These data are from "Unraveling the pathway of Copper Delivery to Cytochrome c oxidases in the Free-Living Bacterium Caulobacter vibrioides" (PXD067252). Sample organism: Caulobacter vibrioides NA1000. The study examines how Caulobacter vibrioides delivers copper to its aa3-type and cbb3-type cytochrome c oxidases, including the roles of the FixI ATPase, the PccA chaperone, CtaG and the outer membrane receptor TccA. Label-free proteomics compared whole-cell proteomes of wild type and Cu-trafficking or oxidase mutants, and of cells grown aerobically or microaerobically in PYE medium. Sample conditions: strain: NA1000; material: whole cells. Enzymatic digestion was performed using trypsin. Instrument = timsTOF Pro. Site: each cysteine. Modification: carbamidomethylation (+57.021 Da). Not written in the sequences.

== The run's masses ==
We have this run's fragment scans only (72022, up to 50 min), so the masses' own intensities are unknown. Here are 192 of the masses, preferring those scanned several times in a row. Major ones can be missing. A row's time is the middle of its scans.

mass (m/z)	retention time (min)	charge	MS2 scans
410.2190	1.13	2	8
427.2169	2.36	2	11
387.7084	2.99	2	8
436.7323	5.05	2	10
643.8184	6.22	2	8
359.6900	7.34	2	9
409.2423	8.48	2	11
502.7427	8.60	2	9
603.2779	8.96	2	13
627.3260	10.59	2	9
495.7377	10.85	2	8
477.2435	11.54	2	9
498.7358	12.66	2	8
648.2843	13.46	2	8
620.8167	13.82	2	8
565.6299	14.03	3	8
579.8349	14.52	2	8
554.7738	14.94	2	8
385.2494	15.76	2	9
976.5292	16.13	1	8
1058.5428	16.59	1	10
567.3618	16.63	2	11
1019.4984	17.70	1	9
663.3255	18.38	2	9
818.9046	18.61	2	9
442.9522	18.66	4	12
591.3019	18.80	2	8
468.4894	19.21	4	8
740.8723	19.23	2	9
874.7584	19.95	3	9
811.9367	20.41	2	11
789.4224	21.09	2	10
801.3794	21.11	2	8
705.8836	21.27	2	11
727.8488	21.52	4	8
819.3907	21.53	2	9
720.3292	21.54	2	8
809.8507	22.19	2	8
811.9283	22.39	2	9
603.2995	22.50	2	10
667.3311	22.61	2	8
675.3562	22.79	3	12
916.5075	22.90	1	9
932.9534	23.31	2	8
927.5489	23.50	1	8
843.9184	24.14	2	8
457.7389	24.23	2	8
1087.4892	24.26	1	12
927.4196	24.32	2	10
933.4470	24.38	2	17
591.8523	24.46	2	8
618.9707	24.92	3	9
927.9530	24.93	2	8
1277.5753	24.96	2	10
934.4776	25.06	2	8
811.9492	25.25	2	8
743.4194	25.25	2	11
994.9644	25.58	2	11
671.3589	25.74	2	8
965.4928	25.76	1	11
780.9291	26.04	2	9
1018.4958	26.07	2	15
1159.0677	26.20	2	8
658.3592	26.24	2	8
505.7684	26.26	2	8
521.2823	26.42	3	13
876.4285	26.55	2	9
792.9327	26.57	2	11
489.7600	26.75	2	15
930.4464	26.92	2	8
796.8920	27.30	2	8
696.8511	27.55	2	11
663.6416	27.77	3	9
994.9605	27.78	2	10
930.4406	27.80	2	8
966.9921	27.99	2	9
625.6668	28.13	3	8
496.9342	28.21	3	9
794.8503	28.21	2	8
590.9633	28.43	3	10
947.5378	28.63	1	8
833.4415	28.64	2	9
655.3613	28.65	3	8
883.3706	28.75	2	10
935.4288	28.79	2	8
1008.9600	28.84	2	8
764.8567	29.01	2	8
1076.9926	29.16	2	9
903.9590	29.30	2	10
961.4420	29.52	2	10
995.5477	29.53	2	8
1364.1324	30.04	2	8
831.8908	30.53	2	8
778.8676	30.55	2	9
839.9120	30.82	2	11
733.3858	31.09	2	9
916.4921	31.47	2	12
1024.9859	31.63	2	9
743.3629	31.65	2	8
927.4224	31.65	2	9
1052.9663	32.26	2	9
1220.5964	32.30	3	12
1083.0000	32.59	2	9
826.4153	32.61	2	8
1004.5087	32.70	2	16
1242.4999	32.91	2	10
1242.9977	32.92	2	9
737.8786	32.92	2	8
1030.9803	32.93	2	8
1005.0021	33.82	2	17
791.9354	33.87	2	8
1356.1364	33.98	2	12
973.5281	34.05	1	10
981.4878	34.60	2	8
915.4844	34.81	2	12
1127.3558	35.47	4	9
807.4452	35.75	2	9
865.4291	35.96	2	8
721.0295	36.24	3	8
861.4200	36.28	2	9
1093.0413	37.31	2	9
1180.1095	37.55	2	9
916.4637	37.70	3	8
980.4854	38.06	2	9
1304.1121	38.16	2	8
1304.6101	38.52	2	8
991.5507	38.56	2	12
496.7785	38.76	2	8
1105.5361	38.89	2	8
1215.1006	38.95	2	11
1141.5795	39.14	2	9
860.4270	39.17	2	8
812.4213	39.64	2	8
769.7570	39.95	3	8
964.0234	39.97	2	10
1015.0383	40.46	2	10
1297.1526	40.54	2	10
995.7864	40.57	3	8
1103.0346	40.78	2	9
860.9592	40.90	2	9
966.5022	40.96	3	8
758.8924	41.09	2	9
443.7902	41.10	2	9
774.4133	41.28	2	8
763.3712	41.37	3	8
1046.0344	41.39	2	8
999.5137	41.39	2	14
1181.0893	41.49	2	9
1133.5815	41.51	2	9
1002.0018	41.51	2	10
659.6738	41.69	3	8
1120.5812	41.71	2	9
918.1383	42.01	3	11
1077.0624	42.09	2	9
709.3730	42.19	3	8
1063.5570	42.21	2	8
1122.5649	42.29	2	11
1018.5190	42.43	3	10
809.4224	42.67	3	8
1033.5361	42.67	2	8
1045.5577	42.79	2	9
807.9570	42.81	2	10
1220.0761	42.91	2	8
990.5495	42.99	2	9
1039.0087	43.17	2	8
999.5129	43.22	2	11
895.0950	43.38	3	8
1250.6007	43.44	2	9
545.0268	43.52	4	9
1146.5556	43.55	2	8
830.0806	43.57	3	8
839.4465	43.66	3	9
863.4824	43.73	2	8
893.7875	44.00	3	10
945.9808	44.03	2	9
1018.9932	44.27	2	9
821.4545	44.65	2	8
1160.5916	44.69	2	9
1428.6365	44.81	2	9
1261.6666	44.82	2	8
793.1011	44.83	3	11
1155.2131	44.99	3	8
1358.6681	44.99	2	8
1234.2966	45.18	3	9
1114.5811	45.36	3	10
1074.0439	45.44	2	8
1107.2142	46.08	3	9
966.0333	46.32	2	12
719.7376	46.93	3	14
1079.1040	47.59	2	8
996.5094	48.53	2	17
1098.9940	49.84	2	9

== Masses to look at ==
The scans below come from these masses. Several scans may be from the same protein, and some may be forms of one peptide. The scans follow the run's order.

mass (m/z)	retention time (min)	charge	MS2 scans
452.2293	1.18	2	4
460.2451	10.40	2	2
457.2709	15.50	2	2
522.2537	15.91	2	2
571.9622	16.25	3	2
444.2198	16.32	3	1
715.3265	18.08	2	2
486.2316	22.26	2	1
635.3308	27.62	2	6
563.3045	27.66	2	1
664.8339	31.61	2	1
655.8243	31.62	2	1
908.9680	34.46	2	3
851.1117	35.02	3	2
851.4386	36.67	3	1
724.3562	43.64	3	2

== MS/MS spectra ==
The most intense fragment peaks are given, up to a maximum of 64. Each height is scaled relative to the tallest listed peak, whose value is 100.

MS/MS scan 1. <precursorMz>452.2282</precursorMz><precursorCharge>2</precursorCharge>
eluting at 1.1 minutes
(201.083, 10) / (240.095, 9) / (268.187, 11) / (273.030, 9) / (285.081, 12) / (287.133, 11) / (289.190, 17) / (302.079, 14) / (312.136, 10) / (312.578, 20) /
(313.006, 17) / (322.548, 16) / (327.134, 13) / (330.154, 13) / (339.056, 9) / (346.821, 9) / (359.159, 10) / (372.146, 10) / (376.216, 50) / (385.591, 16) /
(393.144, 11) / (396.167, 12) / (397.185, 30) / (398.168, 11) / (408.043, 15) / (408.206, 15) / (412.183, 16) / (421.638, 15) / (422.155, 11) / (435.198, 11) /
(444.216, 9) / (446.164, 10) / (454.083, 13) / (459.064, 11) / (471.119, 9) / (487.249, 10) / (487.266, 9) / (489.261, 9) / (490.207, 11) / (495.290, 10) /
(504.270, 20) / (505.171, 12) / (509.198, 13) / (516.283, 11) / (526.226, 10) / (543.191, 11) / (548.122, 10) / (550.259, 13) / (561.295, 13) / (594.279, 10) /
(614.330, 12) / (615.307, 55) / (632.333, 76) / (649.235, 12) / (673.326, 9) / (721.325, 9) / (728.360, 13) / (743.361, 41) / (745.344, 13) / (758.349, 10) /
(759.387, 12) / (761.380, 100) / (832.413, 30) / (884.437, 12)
Suggested sequence: AAEQQSAAK
Confidence: almost certain, 99%
Explained peaks: 761.380 = y7, 632.333 = y6, 615.307 = y6-NH3, 376.216 = y4, 743.361 = y7-H2O, 832.413 = y8, 504.270 = y5, 289.190 = y3, 408.206 = y8-NH3^2, 614.330 = y6-H2O, 287.133 = internal-QSA, 487.249 = y5-NH3

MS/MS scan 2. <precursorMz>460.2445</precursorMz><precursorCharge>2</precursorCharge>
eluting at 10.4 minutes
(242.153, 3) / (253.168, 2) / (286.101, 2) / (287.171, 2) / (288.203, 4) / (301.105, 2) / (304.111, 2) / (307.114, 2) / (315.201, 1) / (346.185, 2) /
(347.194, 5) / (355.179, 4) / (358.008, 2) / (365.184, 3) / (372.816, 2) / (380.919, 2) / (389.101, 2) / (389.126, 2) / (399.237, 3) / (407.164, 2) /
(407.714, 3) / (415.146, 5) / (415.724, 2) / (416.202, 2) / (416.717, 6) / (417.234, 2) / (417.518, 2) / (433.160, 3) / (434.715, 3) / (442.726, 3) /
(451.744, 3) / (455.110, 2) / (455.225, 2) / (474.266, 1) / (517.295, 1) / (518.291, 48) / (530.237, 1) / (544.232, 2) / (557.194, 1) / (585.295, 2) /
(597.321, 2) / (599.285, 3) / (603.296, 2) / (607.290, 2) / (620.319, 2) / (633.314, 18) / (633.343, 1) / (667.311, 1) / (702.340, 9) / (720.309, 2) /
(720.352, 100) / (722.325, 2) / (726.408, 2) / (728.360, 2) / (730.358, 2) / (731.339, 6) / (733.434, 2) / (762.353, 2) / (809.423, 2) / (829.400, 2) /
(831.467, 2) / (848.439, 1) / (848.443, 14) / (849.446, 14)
Suggested sequence: AKSDTEIR
Confidence: almost certain, 99%
Explained peaks: 720.352 = y6, 518.291 = y4, 633.314 = y5, 849.446 = y7 isotope, 848.443 = y7, 702.340 = y6-H2O, 288.203 = y2, 399.237 = y3-H2O, 415.724 = y7-H2O^2, 287.171 = b3, 304.111 = internal-SDT, 286.101 = internal-SDT-H2O

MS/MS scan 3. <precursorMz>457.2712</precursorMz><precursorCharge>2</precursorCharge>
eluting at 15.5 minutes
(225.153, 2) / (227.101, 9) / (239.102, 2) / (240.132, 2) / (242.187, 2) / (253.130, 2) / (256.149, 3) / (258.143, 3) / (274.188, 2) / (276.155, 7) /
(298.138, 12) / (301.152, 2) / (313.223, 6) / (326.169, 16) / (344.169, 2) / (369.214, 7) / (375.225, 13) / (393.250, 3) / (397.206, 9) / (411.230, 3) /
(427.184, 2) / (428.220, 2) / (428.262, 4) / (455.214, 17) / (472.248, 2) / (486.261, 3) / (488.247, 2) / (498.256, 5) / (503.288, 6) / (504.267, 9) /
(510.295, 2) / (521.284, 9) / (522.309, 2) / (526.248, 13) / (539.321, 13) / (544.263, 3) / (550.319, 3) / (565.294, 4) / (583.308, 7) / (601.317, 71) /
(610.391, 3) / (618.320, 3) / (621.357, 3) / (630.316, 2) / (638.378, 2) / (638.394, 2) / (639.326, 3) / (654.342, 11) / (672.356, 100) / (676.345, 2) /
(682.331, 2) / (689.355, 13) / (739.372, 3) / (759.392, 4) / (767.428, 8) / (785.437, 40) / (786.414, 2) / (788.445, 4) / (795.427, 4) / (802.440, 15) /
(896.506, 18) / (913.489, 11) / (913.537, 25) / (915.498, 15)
Suggested sequence: KIAPEVEK
Confidence: almost certain, 99%
Explained peaks: 672.356 = y6, 601.317 = y5, 785.437 = y7, 913.537 = prec, 455.214 = internal-PEVE, 326.169 = internal-PEV, 375.225 = y3, 539.321 = b5, 298.138 = internal-APE, 654.342 = y6-H2O, 504.267 = y4, 397.206 = internal-APEV, 227.101 = internal-PE, 767.428 = b7, 583.308 = y5-H2O, 276.155 = y2, 313.223 = b3, 486.261 = y4-H2O, 393.250 = b4-NH3, 610.391 = a6, 621.357 = b6-NH3, 258.143 = y2-H2O, 242.187 = b2, 638.394 = b6

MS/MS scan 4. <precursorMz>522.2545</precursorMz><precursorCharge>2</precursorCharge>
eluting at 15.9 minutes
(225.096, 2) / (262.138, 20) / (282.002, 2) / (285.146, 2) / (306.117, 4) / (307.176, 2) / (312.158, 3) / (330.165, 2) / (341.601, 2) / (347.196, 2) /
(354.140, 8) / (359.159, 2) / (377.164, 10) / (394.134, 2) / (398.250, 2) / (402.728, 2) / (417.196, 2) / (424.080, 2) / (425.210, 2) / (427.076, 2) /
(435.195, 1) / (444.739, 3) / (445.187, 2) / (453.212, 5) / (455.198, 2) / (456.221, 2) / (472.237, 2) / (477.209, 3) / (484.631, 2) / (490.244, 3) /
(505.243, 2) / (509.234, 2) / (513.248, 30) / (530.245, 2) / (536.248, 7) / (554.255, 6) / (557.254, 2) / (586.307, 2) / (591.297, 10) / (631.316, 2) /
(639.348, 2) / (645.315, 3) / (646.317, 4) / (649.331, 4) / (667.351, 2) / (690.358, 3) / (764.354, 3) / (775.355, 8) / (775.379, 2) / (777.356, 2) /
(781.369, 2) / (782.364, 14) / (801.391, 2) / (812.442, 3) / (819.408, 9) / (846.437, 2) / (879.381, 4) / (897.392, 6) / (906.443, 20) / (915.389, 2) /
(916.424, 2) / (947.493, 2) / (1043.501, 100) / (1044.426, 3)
Suggested sequence: HSEVTLDDK
Confidence: almost certain, 99%
Explained peaks: 1043.501 = prec, 513.248 = prec-H2O^2, 906.443 = y8, 262.138 = y2, 782.364 = b7, 591.297 = y5, 377.164 = y3, 819.408 = y7, 354.140 = b3, 536.248 = b5-H2O, 897.392 = b8, 554.255 = b5, 453.212 = b4, 879.381 = b8-H2O, 649.331 = b6-H2O, 690.358 = y6, 490.244 = y4, 764.354 = b7-H2O, 330.165 = internal-EVT, 225.096 = b2, 639.348 = a6, 417.196 = internal-SEVT, 472.237 = y4-H2O, 801.391 = y7-H2O, 425.210 = a4, 359.159 = y3-H2O, 667.351 = b6, 435.195 = b4-H2O

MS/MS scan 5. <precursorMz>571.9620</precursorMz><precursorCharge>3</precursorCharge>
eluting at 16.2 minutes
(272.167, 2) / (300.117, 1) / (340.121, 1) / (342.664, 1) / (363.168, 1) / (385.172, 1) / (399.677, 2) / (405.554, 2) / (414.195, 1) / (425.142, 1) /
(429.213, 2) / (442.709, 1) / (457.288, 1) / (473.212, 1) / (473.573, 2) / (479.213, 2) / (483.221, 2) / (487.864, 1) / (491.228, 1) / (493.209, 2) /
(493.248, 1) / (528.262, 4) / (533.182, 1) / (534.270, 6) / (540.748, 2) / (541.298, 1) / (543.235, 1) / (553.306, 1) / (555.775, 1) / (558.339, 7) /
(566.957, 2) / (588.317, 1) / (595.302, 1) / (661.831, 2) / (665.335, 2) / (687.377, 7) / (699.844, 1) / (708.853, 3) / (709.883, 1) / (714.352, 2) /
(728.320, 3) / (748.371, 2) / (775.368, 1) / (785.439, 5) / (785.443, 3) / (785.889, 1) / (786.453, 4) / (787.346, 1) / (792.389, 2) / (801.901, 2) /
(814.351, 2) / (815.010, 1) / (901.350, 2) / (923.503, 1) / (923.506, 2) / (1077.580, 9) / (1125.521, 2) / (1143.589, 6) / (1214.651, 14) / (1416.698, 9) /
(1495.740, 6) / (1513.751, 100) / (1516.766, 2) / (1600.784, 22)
Suggested sequence: ISPSDHGPHVETGKPR
Confidence: almost certain, 99%
Explained peaks: 1513.751 = y14, 1600.784 = y15, 1077.580 = y10, 1416.698 = y13, 687.377 = y6, 558.339 = y5, 1495.740 = y14-H2O, 534.270 = y15^3, 786.453 = y7, 708.853 = y13^2, 923.506 = y8, 748.371 = y14-H2O^2, 665.335 = y12^2, 792.389 = y15-NH3^2, 300.117 = internal-PSD, 699.844 = y13-H2O^2, 457.288 = y4

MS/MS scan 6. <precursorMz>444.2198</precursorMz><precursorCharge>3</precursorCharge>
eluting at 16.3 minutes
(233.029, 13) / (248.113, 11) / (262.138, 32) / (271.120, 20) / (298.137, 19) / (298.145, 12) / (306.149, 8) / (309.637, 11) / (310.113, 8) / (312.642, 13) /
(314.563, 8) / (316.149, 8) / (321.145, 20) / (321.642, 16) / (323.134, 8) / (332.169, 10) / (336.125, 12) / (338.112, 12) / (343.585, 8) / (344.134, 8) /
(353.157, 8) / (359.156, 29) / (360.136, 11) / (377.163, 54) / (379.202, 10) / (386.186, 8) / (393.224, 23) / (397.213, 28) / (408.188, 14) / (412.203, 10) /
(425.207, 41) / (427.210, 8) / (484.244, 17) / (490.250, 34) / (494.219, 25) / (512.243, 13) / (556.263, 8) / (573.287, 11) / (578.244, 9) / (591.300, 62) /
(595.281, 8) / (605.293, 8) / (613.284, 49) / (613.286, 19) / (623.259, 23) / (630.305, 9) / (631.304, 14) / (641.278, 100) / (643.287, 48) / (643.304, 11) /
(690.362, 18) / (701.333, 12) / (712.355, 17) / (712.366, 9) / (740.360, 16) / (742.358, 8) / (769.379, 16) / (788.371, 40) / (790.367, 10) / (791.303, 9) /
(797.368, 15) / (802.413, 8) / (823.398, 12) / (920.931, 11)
Relative to scan 4, the neutral mass is about 287.14 Da heavier. Shared peaks include that scan's y2, y3, y4, y5 and y6. Shifted by that mass: that scan's b2 to 512.243 (b4 here), b3 to 641.278 (b5 here), b4 to 740.360 (b6 here).
Suggested sequence: MRHSEVTLDDK
Confidence: almost certain, 99%
Explained peaks: 641.278 = b5, 591.300 = y5, 377.163 = y3, 425.207 = b3, 490.250 = y4, 262.138 = y2, 359.156 = y3-H2O, 397.213 = a3, 271.120 = b2-NH3, 321.145 = b5^2, 613.286 = a5, 298.137 = internal-SEV-H2O, 690.362 = y6, 484.244 = a4, 712.355 = a6, 740.360 = b6, 408.188 = b3-NH3, 512.243 = b4, 823.398 = b7-H2O, 248.113 = b4-NH3^2, 360.136 = y3-NH3, 573.287 = y5-H2O, 412.203 = b7-H2O^2, 316.149 = internal-SEV

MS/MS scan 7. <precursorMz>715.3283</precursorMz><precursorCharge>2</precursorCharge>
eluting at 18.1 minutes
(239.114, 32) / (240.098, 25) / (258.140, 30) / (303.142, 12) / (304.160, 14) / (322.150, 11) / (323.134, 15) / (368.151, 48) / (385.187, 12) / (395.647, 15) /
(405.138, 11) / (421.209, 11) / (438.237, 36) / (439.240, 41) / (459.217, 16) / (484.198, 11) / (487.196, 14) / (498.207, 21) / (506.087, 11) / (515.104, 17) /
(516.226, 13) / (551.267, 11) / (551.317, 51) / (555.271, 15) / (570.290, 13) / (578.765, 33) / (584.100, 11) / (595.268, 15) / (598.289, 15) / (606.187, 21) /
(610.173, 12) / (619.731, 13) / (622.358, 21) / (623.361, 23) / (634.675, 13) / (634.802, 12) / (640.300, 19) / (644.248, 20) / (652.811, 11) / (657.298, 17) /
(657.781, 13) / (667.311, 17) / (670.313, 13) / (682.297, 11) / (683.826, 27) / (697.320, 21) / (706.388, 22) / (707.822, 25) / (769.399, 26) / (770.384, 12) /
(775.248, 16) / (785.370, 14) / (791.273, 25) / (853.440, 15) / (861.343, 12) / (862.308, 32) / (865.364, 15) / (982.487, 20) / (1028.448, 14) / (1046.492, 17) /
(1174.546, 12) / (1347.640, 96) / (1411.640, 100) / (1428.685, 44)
Suggested sequence: QQQEM[Oxidation]M[Oxidation]ALYQK
Confidence: almost certain, 99%
Explained peaks: 551.317 = y4, 368.151 = b3-NH3, 438.237 = y3, 578.765 = y9-NH3^2, 239.114 = b2-H2O, 862.308 = b7-NH3, 258.140 = y2-NH3, 769.399 = y6, 791.273 = b6-NH3, 240.098 = b2-NH3, 622.358 = y5, 1028.448 = y8-NH3, 385.187 = b3, 421.209 = y3-NH3

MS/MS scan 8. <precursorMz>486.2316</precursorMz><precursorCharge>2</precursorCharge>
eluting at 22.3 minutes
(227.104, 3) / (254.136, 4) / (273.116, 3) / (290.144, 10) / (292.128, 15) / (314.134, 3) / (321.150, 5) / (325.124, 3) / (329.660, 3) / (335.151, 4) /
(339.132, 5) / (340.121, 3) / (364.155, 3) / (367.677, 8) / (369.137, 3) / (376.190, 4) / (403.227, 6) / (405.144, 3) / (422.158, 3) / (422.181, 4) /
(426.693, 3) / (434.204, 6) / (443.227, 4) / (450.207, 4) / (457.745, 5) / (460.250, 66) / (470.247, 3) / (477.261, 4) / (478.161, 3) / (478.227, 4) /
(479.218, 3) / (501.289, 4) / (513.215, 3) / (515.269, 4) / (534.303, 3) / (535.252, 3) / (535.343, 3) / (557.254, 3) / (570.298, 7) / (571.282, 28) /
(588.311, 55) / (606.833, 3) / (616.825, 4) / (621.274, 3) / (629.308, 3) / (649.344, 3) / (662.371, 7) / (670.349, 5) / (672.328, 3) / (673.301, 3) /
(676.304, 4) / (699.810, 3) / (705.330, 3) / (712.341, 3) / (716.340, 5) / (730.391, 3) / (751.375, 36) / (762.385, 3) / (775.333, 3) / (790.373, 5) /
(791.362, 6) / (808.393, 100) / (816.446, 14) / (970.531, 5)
Suggested sequence: YGYQGLDR
Confidence: almost certain, 99%
Explained peaks: 808.393 = y7, 460.250 = y4, 588.311 = y5, 751.375 = y6, 571.282 = y5-NH3, 292.128 = internal-YQ, 290.144 = y2, 367.677 = y6-NH3^2, 570.298 = y5-H2O, 791.362 = y7-NH3, 403.227 = y3, 790.373 = y7-H2O, 443.227 = y4-NH3, 376.190 = y6^2, 273.116 = y2-NH3

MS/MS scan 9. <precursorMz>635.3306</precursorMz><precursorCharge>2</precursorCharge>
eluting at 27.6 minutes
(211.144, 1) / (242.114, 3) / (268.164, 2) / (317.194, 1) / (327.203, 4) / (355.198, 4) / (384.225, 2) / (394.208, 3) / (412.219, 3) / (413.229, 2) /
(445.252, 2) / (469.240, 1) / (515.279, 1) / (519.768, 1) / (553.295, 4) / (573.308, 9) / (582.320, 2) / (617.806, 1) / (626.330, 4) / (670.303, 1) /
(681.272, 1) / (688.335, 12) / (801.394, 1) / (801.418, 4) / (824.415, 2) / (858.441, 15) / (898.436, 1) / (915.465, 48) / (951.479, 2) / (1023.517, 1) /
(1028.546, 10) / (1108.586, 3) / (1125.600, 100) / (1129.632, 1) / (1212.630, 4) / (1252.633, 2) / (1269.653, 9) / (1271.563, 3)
Suggested sequence: GSPLGGLDQQAAR
Confidence: almost certain, 99%
Explained peaks: 1125.600 = y11, 915.465 = y9, 858.441 = y8, 688.335 = y6, 1028.546 = y10, 1269.653 = prec, 573.308 = y5, 801.418 = y7, 553.295 = internal-PLGGLD, 1212.630 = y12, 327.203 = a4, 355.198 = b4, 626.330 = prec-H2O^2, 242.114 = b3, 412.219 = b5, 394.208 = b5-H2O, 582.320 = b7, 384.225 = a5, 445.252 = y4, 268.164 = internal-PLG, 317.194 = y3, 469.240 = b6, 898.436 = y9-NH3, 211.144 = internal-PL

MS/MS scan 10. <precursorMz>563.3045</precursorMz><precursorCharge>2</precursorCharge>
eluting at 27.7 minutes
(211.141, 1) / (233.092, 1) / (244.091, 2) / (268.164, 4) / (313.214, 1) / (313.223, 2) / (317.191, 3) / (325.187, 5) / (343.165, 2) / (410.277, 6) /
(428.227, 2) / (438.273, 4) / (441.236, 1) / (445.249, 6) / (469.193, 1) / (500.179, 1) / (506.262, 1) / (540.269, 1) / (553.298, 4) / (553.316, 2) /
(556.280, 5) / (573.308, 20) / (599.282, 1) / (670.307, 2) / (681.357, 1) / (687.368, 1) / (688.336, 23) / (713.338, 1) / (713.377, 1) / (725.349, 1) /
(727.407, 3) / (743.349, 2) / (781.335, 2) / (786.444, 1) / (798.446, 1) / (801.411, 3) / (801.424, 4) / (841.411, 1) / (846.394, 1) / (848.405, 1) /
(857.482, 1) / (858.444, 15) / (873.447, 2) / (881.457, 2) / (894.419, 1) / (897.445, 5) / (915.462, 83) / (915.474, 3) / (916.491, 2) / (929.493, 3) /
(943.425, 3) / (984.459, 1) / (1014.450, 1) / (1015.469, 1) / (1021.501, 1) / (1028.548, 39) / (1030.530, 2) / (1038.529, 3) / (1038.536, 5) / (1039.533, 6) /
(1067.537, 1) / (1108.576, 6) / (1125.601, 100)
Against scan 9, the neutral mass is about 144.05 Da lighter. Shared peaks include that scan's y3, y4, y5, y6, y7, y8, y9 and y10. Moved by the same mass: scan 9's b4 to 211.141 (b2 here), b5 to 268.164 (b3 here), b6 to 325.187 (b4 here), b7 to 438.273 (b5 here).
Suggested sequence: PLGGLDQQAAR
Confidence: almost certain, 99%
Explained peaks: 1125.601 = prec, 915.462 = y9, 1028.548 = y10, 688.336 = y6, 573.308 = y5, 858.444 = y8, 445.249 = y4, 410.277 = a5, 897.445 = y9-H2O, 556.280 = y5-NH3, 325.187 = b4, 553.298 = b6, 801.424 = y7, 438.273 = b5, 268.164 = b3, 317.191 = y3, 428.227 = y4-NH3, 244.091 = internal-DQ, 211.141 = b2, 681.357 = b7, 506.262 = y10-NH3^2, 841.411 = y8-NH3

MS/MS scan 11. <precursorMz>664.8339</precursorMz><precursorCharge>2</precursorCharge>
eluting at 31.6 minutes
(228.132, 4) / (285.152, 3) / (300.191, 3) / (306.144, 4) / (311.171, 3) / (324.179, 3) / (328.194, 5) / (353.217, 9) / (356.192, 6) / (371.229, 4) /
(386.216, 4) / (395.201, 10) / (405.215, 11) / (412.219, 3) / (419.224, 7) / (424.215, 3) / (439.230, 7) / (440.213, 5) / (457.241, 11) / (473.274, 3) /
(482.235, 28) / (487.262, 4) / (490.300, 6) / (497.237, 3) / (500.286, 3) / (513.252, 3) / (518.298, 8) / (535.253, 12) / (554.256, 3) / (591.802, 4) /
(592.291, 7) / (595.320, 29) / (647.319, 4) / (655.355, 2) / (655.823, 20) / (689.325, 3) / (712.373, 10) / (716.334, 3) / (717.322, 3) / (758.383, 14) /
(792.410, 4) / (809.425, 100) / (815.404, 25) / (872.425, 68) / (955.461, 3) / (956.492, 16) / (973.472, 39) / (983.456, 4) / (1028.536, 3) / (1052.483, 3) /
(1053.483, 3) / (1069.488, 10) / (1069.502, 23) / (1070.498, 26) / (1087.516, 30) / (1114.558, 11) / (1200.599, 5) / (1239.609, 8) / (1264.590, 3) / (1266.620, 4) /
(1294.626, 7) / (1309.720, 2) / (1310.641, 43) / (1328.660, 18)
Suggested sequence: AGLNTGGYLSGYR
Confidence: almost certain, 99%
Explained peaks: 872.425 = y8, 973.472 = y9, 1087.516 = y10, 595.320 = y5, 482.235 = y4, 1070.498 = y10-NH3, 815.404 = y7, 1069.502 = y10-H2O, 655.823 = prec-H2O^2, 1328.660 = prec, 758.383 = y6, 535.253 = y10-H2O^2, 457.241 = b5, 395.201 = y3, 1239.609 = y12-H2O, 439.230 = b5-H2O, 592.291 = y11-NH3^2, 356.192 = b4, 1200.599 = y11, 440.213 = b5-NH3, 591.802 = y11-H2O^2, 497.237 = b6-NH3, 955.461 = y9-H2O, 717.322 = b8-NH3, 554.256 = b7-NH3, 716.334 = b8-H2O
Apparently also in the isolation window: LVSAFPGPATPNR/2 at m/z 663.86, with 300.191 = b3, 371.229 = b4, 386.216 = y3, 487.262 = y4, 518.298 = b5, 655.355 = y6, 712.373 = y7, 809.425 = y8, 956.492 = y9, 1114.558 = y11

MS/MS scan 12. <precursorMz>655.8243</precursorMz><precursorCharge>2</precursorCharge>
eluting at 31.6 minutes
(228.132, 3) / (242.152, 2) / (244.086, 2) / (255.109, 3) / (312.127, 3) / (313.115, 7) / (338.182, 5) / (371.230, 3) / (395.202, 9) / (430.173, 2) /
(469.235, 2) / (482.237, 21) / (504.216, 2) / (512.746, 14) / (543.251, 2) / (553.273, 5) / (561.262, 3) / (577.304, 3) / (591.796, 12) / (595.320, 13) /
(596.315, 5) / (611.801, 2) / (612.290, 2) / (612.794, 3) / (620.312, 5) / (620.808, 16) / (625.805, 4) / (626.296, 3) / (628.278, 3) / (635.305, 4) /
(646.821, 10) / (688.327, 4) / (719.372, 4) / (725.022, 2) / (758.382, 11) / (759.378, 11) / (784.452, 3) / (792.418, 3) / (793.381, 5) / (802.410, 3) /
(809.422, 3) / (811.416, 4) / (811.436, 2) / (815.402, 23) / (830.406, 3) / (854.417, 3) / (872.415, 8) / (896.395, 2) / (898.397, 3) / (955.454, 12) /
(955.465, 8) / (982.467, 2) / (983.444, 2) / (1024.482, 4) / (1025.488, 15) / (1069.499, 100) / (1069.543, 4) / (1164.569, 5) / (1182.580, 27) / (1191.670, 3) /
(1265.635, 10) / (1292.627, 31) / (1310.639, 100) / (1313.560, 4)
Relative to scan 11, this peptide measures about 18.02 Da lighter. Shared peaks include that scan's y3, y4, y5, y6, y7 and y8. Shifted by that mass: scan 11's y9 to 955.465, y10 to 1069.499, y11 to 1182.580.
Suggested sequence: AGLNT[Dehydrated]GGYLSGYR
Confidence: highly likely, 90%
Explained peaks: 1069.499 = y10, 1310.639 = prec, 1182.580 = y11, 815.402 = y7, 482.237 = y4, 595.320 = y5, 591.796 = y11^2, 758.382 = y6, 646.821 = prec-H2O^2, 395.202 = y3, 955.465 = y9, 872.415 = y8, 1164.569 = y11-H2O, 620.312 = y12^2, 553.273 = b7, 338.182 = y2, 811.416 = b9-H2O, 577.304 = y5-H2O, 228.132 = internal-LN, 255.109 = internal-NT[Dehydrated]G, 854.417 = y8-H2O, 312.127 = internal-NT[Dehydrated]GG, 469.235 = y9-H2O^2, 242.152 = b3, 611.801 = y12-NH3^2

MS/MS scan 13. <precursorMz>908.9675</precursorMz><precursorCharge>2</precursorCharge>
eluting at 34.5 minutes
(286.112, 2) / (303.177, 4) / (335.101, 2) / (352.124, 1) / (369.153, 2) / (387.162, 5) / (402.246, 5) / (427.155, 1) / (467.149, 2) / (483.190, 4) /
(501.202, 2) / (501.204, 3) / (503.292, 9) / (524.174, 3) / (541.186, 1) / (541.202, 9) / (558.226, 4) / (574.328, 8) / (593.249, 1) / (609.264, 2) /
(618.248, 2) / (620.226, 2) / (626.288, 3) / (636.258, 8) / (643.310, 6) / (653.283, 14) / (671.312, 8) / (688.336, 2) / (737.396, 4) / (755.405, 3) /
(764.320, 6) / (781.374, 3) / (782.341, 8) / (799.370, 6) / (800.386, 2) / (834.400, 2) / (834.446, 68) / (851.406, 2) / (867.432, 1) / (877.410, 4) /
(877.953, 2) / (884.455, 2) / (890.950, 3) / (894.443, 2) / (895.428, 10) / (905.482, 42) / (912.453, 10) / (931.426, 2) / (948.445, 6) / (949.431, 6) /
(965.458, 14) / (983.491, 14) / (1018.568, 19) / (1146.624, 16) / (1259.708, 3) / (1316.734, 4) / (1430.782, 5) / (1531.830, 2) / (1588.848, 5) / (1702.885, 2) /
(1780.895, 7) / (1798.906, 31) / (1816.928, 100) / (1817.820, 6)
Suggested sequence: NNGTNGLQLAPYATVQR
Confidence: almost certain, 99%
Explained peaks: 1816.928 = prec, 834.446 = y7, 905.482 = y8, 1018.568 = y9, 1146.624 = y10, 983.491 = b10, 895.428 = b9-NH3, 912.453 = b9, 503.292 = y4, 541.202 = b6-NH3, 574.328 = y5, 782.341 = b8-NH3, 671.312 = b7, 799.370 = b8, 1588.848 = y15, 402.246 = y3, 387.162 = b4, 1430.782 = y13, 303.177 = y2, 558.226 = b6, 1316.734 = y12, 737.396 = y6, 483.190 = b5-H2O, 501.204 = b5, 1259.708 = y11, 369.153 = b4-H2O, 1531.830 = y14, 1702.885 = y16, 884.455 = a9, 286.112 = b3, 894.443 = b9-H2O

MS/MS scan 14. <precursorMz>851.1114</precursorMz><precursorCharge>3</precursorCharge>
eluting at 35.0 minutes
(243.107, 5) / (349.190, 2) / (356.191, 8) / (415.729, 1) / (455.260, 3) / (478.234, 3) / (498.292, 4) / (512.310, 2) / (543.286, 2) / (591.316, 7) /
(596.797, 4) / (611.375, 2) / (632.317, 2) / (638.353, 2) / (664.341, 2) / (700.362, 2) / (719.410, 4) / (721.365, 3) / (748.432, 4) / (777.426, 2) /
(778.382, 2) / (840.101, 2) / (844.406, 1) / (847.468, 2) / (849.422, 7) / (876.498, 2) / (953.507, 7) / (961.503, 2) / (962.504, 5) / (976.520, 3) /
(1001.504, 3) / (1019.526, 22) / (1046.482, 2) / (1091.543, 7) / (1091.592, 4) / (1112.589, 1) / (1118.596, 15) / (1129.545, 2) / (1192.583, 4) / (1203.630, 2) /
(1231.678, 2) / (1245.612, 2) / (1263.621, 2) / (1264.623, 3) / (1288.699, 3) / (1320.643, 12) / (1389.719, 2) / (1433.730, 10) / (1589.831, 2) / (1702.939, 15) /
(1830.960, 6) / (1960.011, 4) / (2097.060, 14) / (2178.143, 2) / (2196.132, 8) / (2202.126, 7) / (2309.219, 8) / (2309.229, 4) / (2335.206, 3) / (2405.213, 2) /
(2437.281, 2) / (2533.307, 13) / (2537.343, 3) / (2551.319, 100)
Suggested sequence: NQIVHEGAIGVLGATDEQKLEMAK
Confidence: almost certain, 99%
Explained peaks: 2551.319 = prec, 1019.526 = b10, 1118.596 = b11, 2097.060 = y20, 1320.643 = y12, 1433.730 = y13, 2196.132 = y21, 2309.219 = y22, 356.191 = b3, 849.422 = b8, 591.316 = y5, 1091.543 = y9, 1830.960 = y18, 243.107 = b2, 962.504 = b9, 719.410 = y6, 1960.011 = y19, 1192.583 = y10, 596.797 = y10^2, 721.365 = b6, 478.234 = y4, 1288.699 = b13, 976.520 = y8, 455.260 = b4, 1001.504 = b10-H2O, 1264.623 = y11 isotope, 1231.678 = b12, 2178.143 = y21-H2O, 2405.213 = b23, 349.190 = y3, 1263.621 = y11, 632.317 = y11^2, 847.468 = y7, 1589.831 = y15, 2437.281 = y23, 778.382 = b7, 1245.612 = y11-H2O, 415.729 = y7-NH3^2
Apparently also in the isolation window: VVIDAIHPEVAVAPDR/2 at m/z 850.97, with 498.292 = b5, 611.375 = b6, 748.432 = b7, 953.507 = y9, 1389.719 = y13

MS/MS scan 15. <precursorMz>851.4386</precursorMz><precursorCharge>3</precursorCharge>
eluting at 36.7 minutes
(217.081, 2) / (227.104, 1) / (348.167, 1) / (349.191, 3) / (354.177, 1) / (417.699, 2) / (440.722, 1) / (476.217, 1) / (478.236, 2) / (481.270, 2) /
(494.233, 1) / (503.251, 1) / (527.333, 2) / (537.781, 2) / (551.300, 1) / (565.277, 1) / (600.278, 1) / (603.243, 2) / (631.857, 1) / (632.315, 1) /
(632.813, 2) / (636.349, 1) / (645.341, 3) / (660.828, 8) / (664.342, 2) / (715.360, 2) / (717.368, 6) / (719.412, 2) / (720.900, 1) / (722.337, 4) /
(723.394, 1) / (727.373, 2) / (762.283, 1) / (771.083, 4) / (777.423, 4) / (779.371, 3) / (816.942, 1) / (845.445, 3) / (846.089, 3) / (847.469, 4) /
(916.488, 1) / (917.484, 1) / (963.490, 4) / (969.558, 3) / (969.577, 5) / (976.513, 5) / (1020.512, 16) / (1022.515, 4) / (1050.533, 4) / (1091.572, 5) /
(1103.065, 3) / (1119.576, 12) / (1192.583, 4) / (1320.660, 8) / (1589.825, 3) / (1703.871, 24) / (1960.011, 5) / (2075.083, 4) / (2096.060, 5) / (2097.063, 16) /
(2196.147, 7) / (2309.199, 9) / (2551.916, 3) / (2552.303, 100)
Against scan 14, this peptide measures about 0.98 Da heavier. The peaks in common include scan 14's y10, y11^2, y12, y15, y19, y20, y21 and y22. Moved by the same mass: that scan's b6 to 722.337, b7 to 779.371, b9 to 963.490, b10 to 1020.512, b11 to 1119.576.
Suggested sequence: N[Deamidated]QIVHEGAIGVLGATDEQKLEMAK
Confidence: more likely than not, 70%
Other contenders: NQ[Deamidated]IVHEGAIGVLGATDEQKLEMAK, less likely, 25%
Explained peaks (first sequence): 2552.303 = prec, 2097.063 = y20, 1020.512 = b10, 1119.576 = b11, 2309.199 = y22, 660.828 = y12^2, 1320.660 = y12, 2196.147 = y21, 717.368 = y13^2, 1960.011 = y19, 976.513 = y8, 2075.083 = b20, 722.337 = b6, 963.490 = b9, 847.469 = y7, 1192.583 = y10, 349.191 = y3, 1589.825 = y15, 645.341 = b13^2, 779.371 = b7, 845.445 = prec-H2O^3, 478.236 = y4, 719.412 = y6, 636.349 = b13-H2O^2, 632.315 = y11^2

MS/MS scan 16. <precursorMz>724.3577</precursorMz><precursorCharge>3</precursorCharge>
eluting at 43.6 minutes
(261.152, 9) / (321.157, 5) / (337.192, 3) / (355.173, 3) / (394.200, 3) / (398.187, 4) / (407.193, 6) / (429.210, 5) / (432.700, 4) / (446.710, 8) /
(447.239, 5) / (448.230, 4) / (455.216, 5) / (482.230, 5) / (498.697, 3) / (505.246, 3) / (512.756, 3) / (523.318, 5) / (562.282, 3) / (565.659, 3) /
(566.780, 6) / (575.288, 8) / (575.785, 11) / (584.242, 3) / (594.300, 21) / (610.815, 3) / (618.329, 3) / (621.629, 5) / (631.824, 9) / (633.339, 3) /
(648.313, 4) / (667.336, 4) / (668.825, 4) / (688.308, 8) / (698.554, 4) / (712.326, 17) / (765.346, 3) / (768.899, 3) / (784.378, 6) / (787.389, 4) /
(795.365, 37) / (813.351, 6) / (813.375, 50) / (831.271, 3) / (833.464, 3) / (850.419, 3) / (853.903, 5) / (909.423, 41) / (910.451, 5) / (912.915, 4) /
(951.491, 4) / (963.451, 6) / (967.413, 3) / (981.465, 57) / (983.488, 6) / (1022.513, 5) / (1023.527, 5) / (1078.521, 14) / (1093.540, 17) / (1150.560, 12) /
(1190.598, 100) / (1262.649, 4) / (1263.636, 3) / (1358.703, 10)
Suggested sequence: KYEYGATPAPAIWEFWNK
Confidence: more likely than not, 65%
Other contenders: KYEFGSTPAPAIWEFWNK, less likely, 25%
Explained peaks (first sequence): 1190.598 = y9, 981.465 = b9, 813.375 = b7, 909.423 = y6, 795.365 = b7-H2O, 594.300 = y4, 712.326 = b6, 1093.540 = y8, 1078.521 = b10, 1358.703 = y11, 631.824 = b12^2, 261.152 = y2, 446.710 = b8-H2O^2, 575.288 = b11^2, 407.193 = b7^2, 963.451 = b9-H2O, 566.780 = b11-NH3^2, 482.230 = b9-H2O^2, 429.210 = internal-IWE, 447.239 = y3, 455.216 = y6^2, 853.903 = b15-H2O^2, 1022.513 = y7, 1262.649 = b12, 398.187 = b7-H2O^2

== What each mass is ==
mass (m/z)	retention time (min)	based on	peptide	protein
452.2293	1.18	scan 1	AAEQQSAAK	yidC
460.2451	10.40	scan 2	AKSDTEIR	DUF2939 domain-containing protein (A0A0H3C8W7)
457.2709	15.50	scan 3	KIAPEVEK	yidC
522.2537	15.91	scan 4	HSEVTLDDK	vor
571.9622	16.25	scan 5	ISPSDHGPHVETGKPR	DUF2939 domain-containing protein (A0A0H3C8W7)
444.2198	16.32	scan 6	MRHSEVTLDDK	vor
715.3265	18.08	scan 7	QQQEM[Oxidation]M[Oxidation]ALYQK	yidC
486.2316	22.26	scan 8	YGYQGLDR	DUF2939 domain-containing protein (A0A0H3C8W7)
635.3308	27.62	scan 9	GSPLGGLDQQAAR	vor
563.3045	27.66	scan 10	PLGGLDQQAAR	vor
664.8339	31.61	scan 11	AGLNTGGYLSGYR	vor
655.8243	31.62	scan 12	AGLNT[Dehydrated]GGYLSGYR	vor
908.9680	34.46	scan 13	NNGTNGLQLAPYATVQR	yidC
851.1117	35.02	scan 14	NQIVHEGAIGVLGATDEQKLEMAK	yidC
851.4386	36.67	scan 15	N[Deamidated]QIVHEGAIGVLGATDEQKLEMAK (site uncertain)	yidC
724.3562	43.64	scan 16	KYEYGATPAPAIWEFWNK (uncertain)	yidC, if the peptide is right

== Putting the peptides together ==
- Scans 1, 3, 7, 13, 14 and 15: 5 peptides of Membrane protein insertase YidC (yidC, B8H1E8). These scans cover residues 43-51, 195-211, 221-244, 419-426 and 438-448 of its 615 residues. Scan 16 may belong here too.
- Scans 2, 5 and 8: 3 peptides of DUF2939 domain-containing protein (CCNA_01828, A0A0H3C8W7). These scans cover residues 121-152 of its 191 residues.
- Scans 4, 6, 9, 10, 11 and 12: 5 peptides of 2-oxoacid ferredoxin oxidoreductase Vor (vor, A0A0H3CCR2). These scans cover residues 1-11 and 41-66 of its 1146 residues.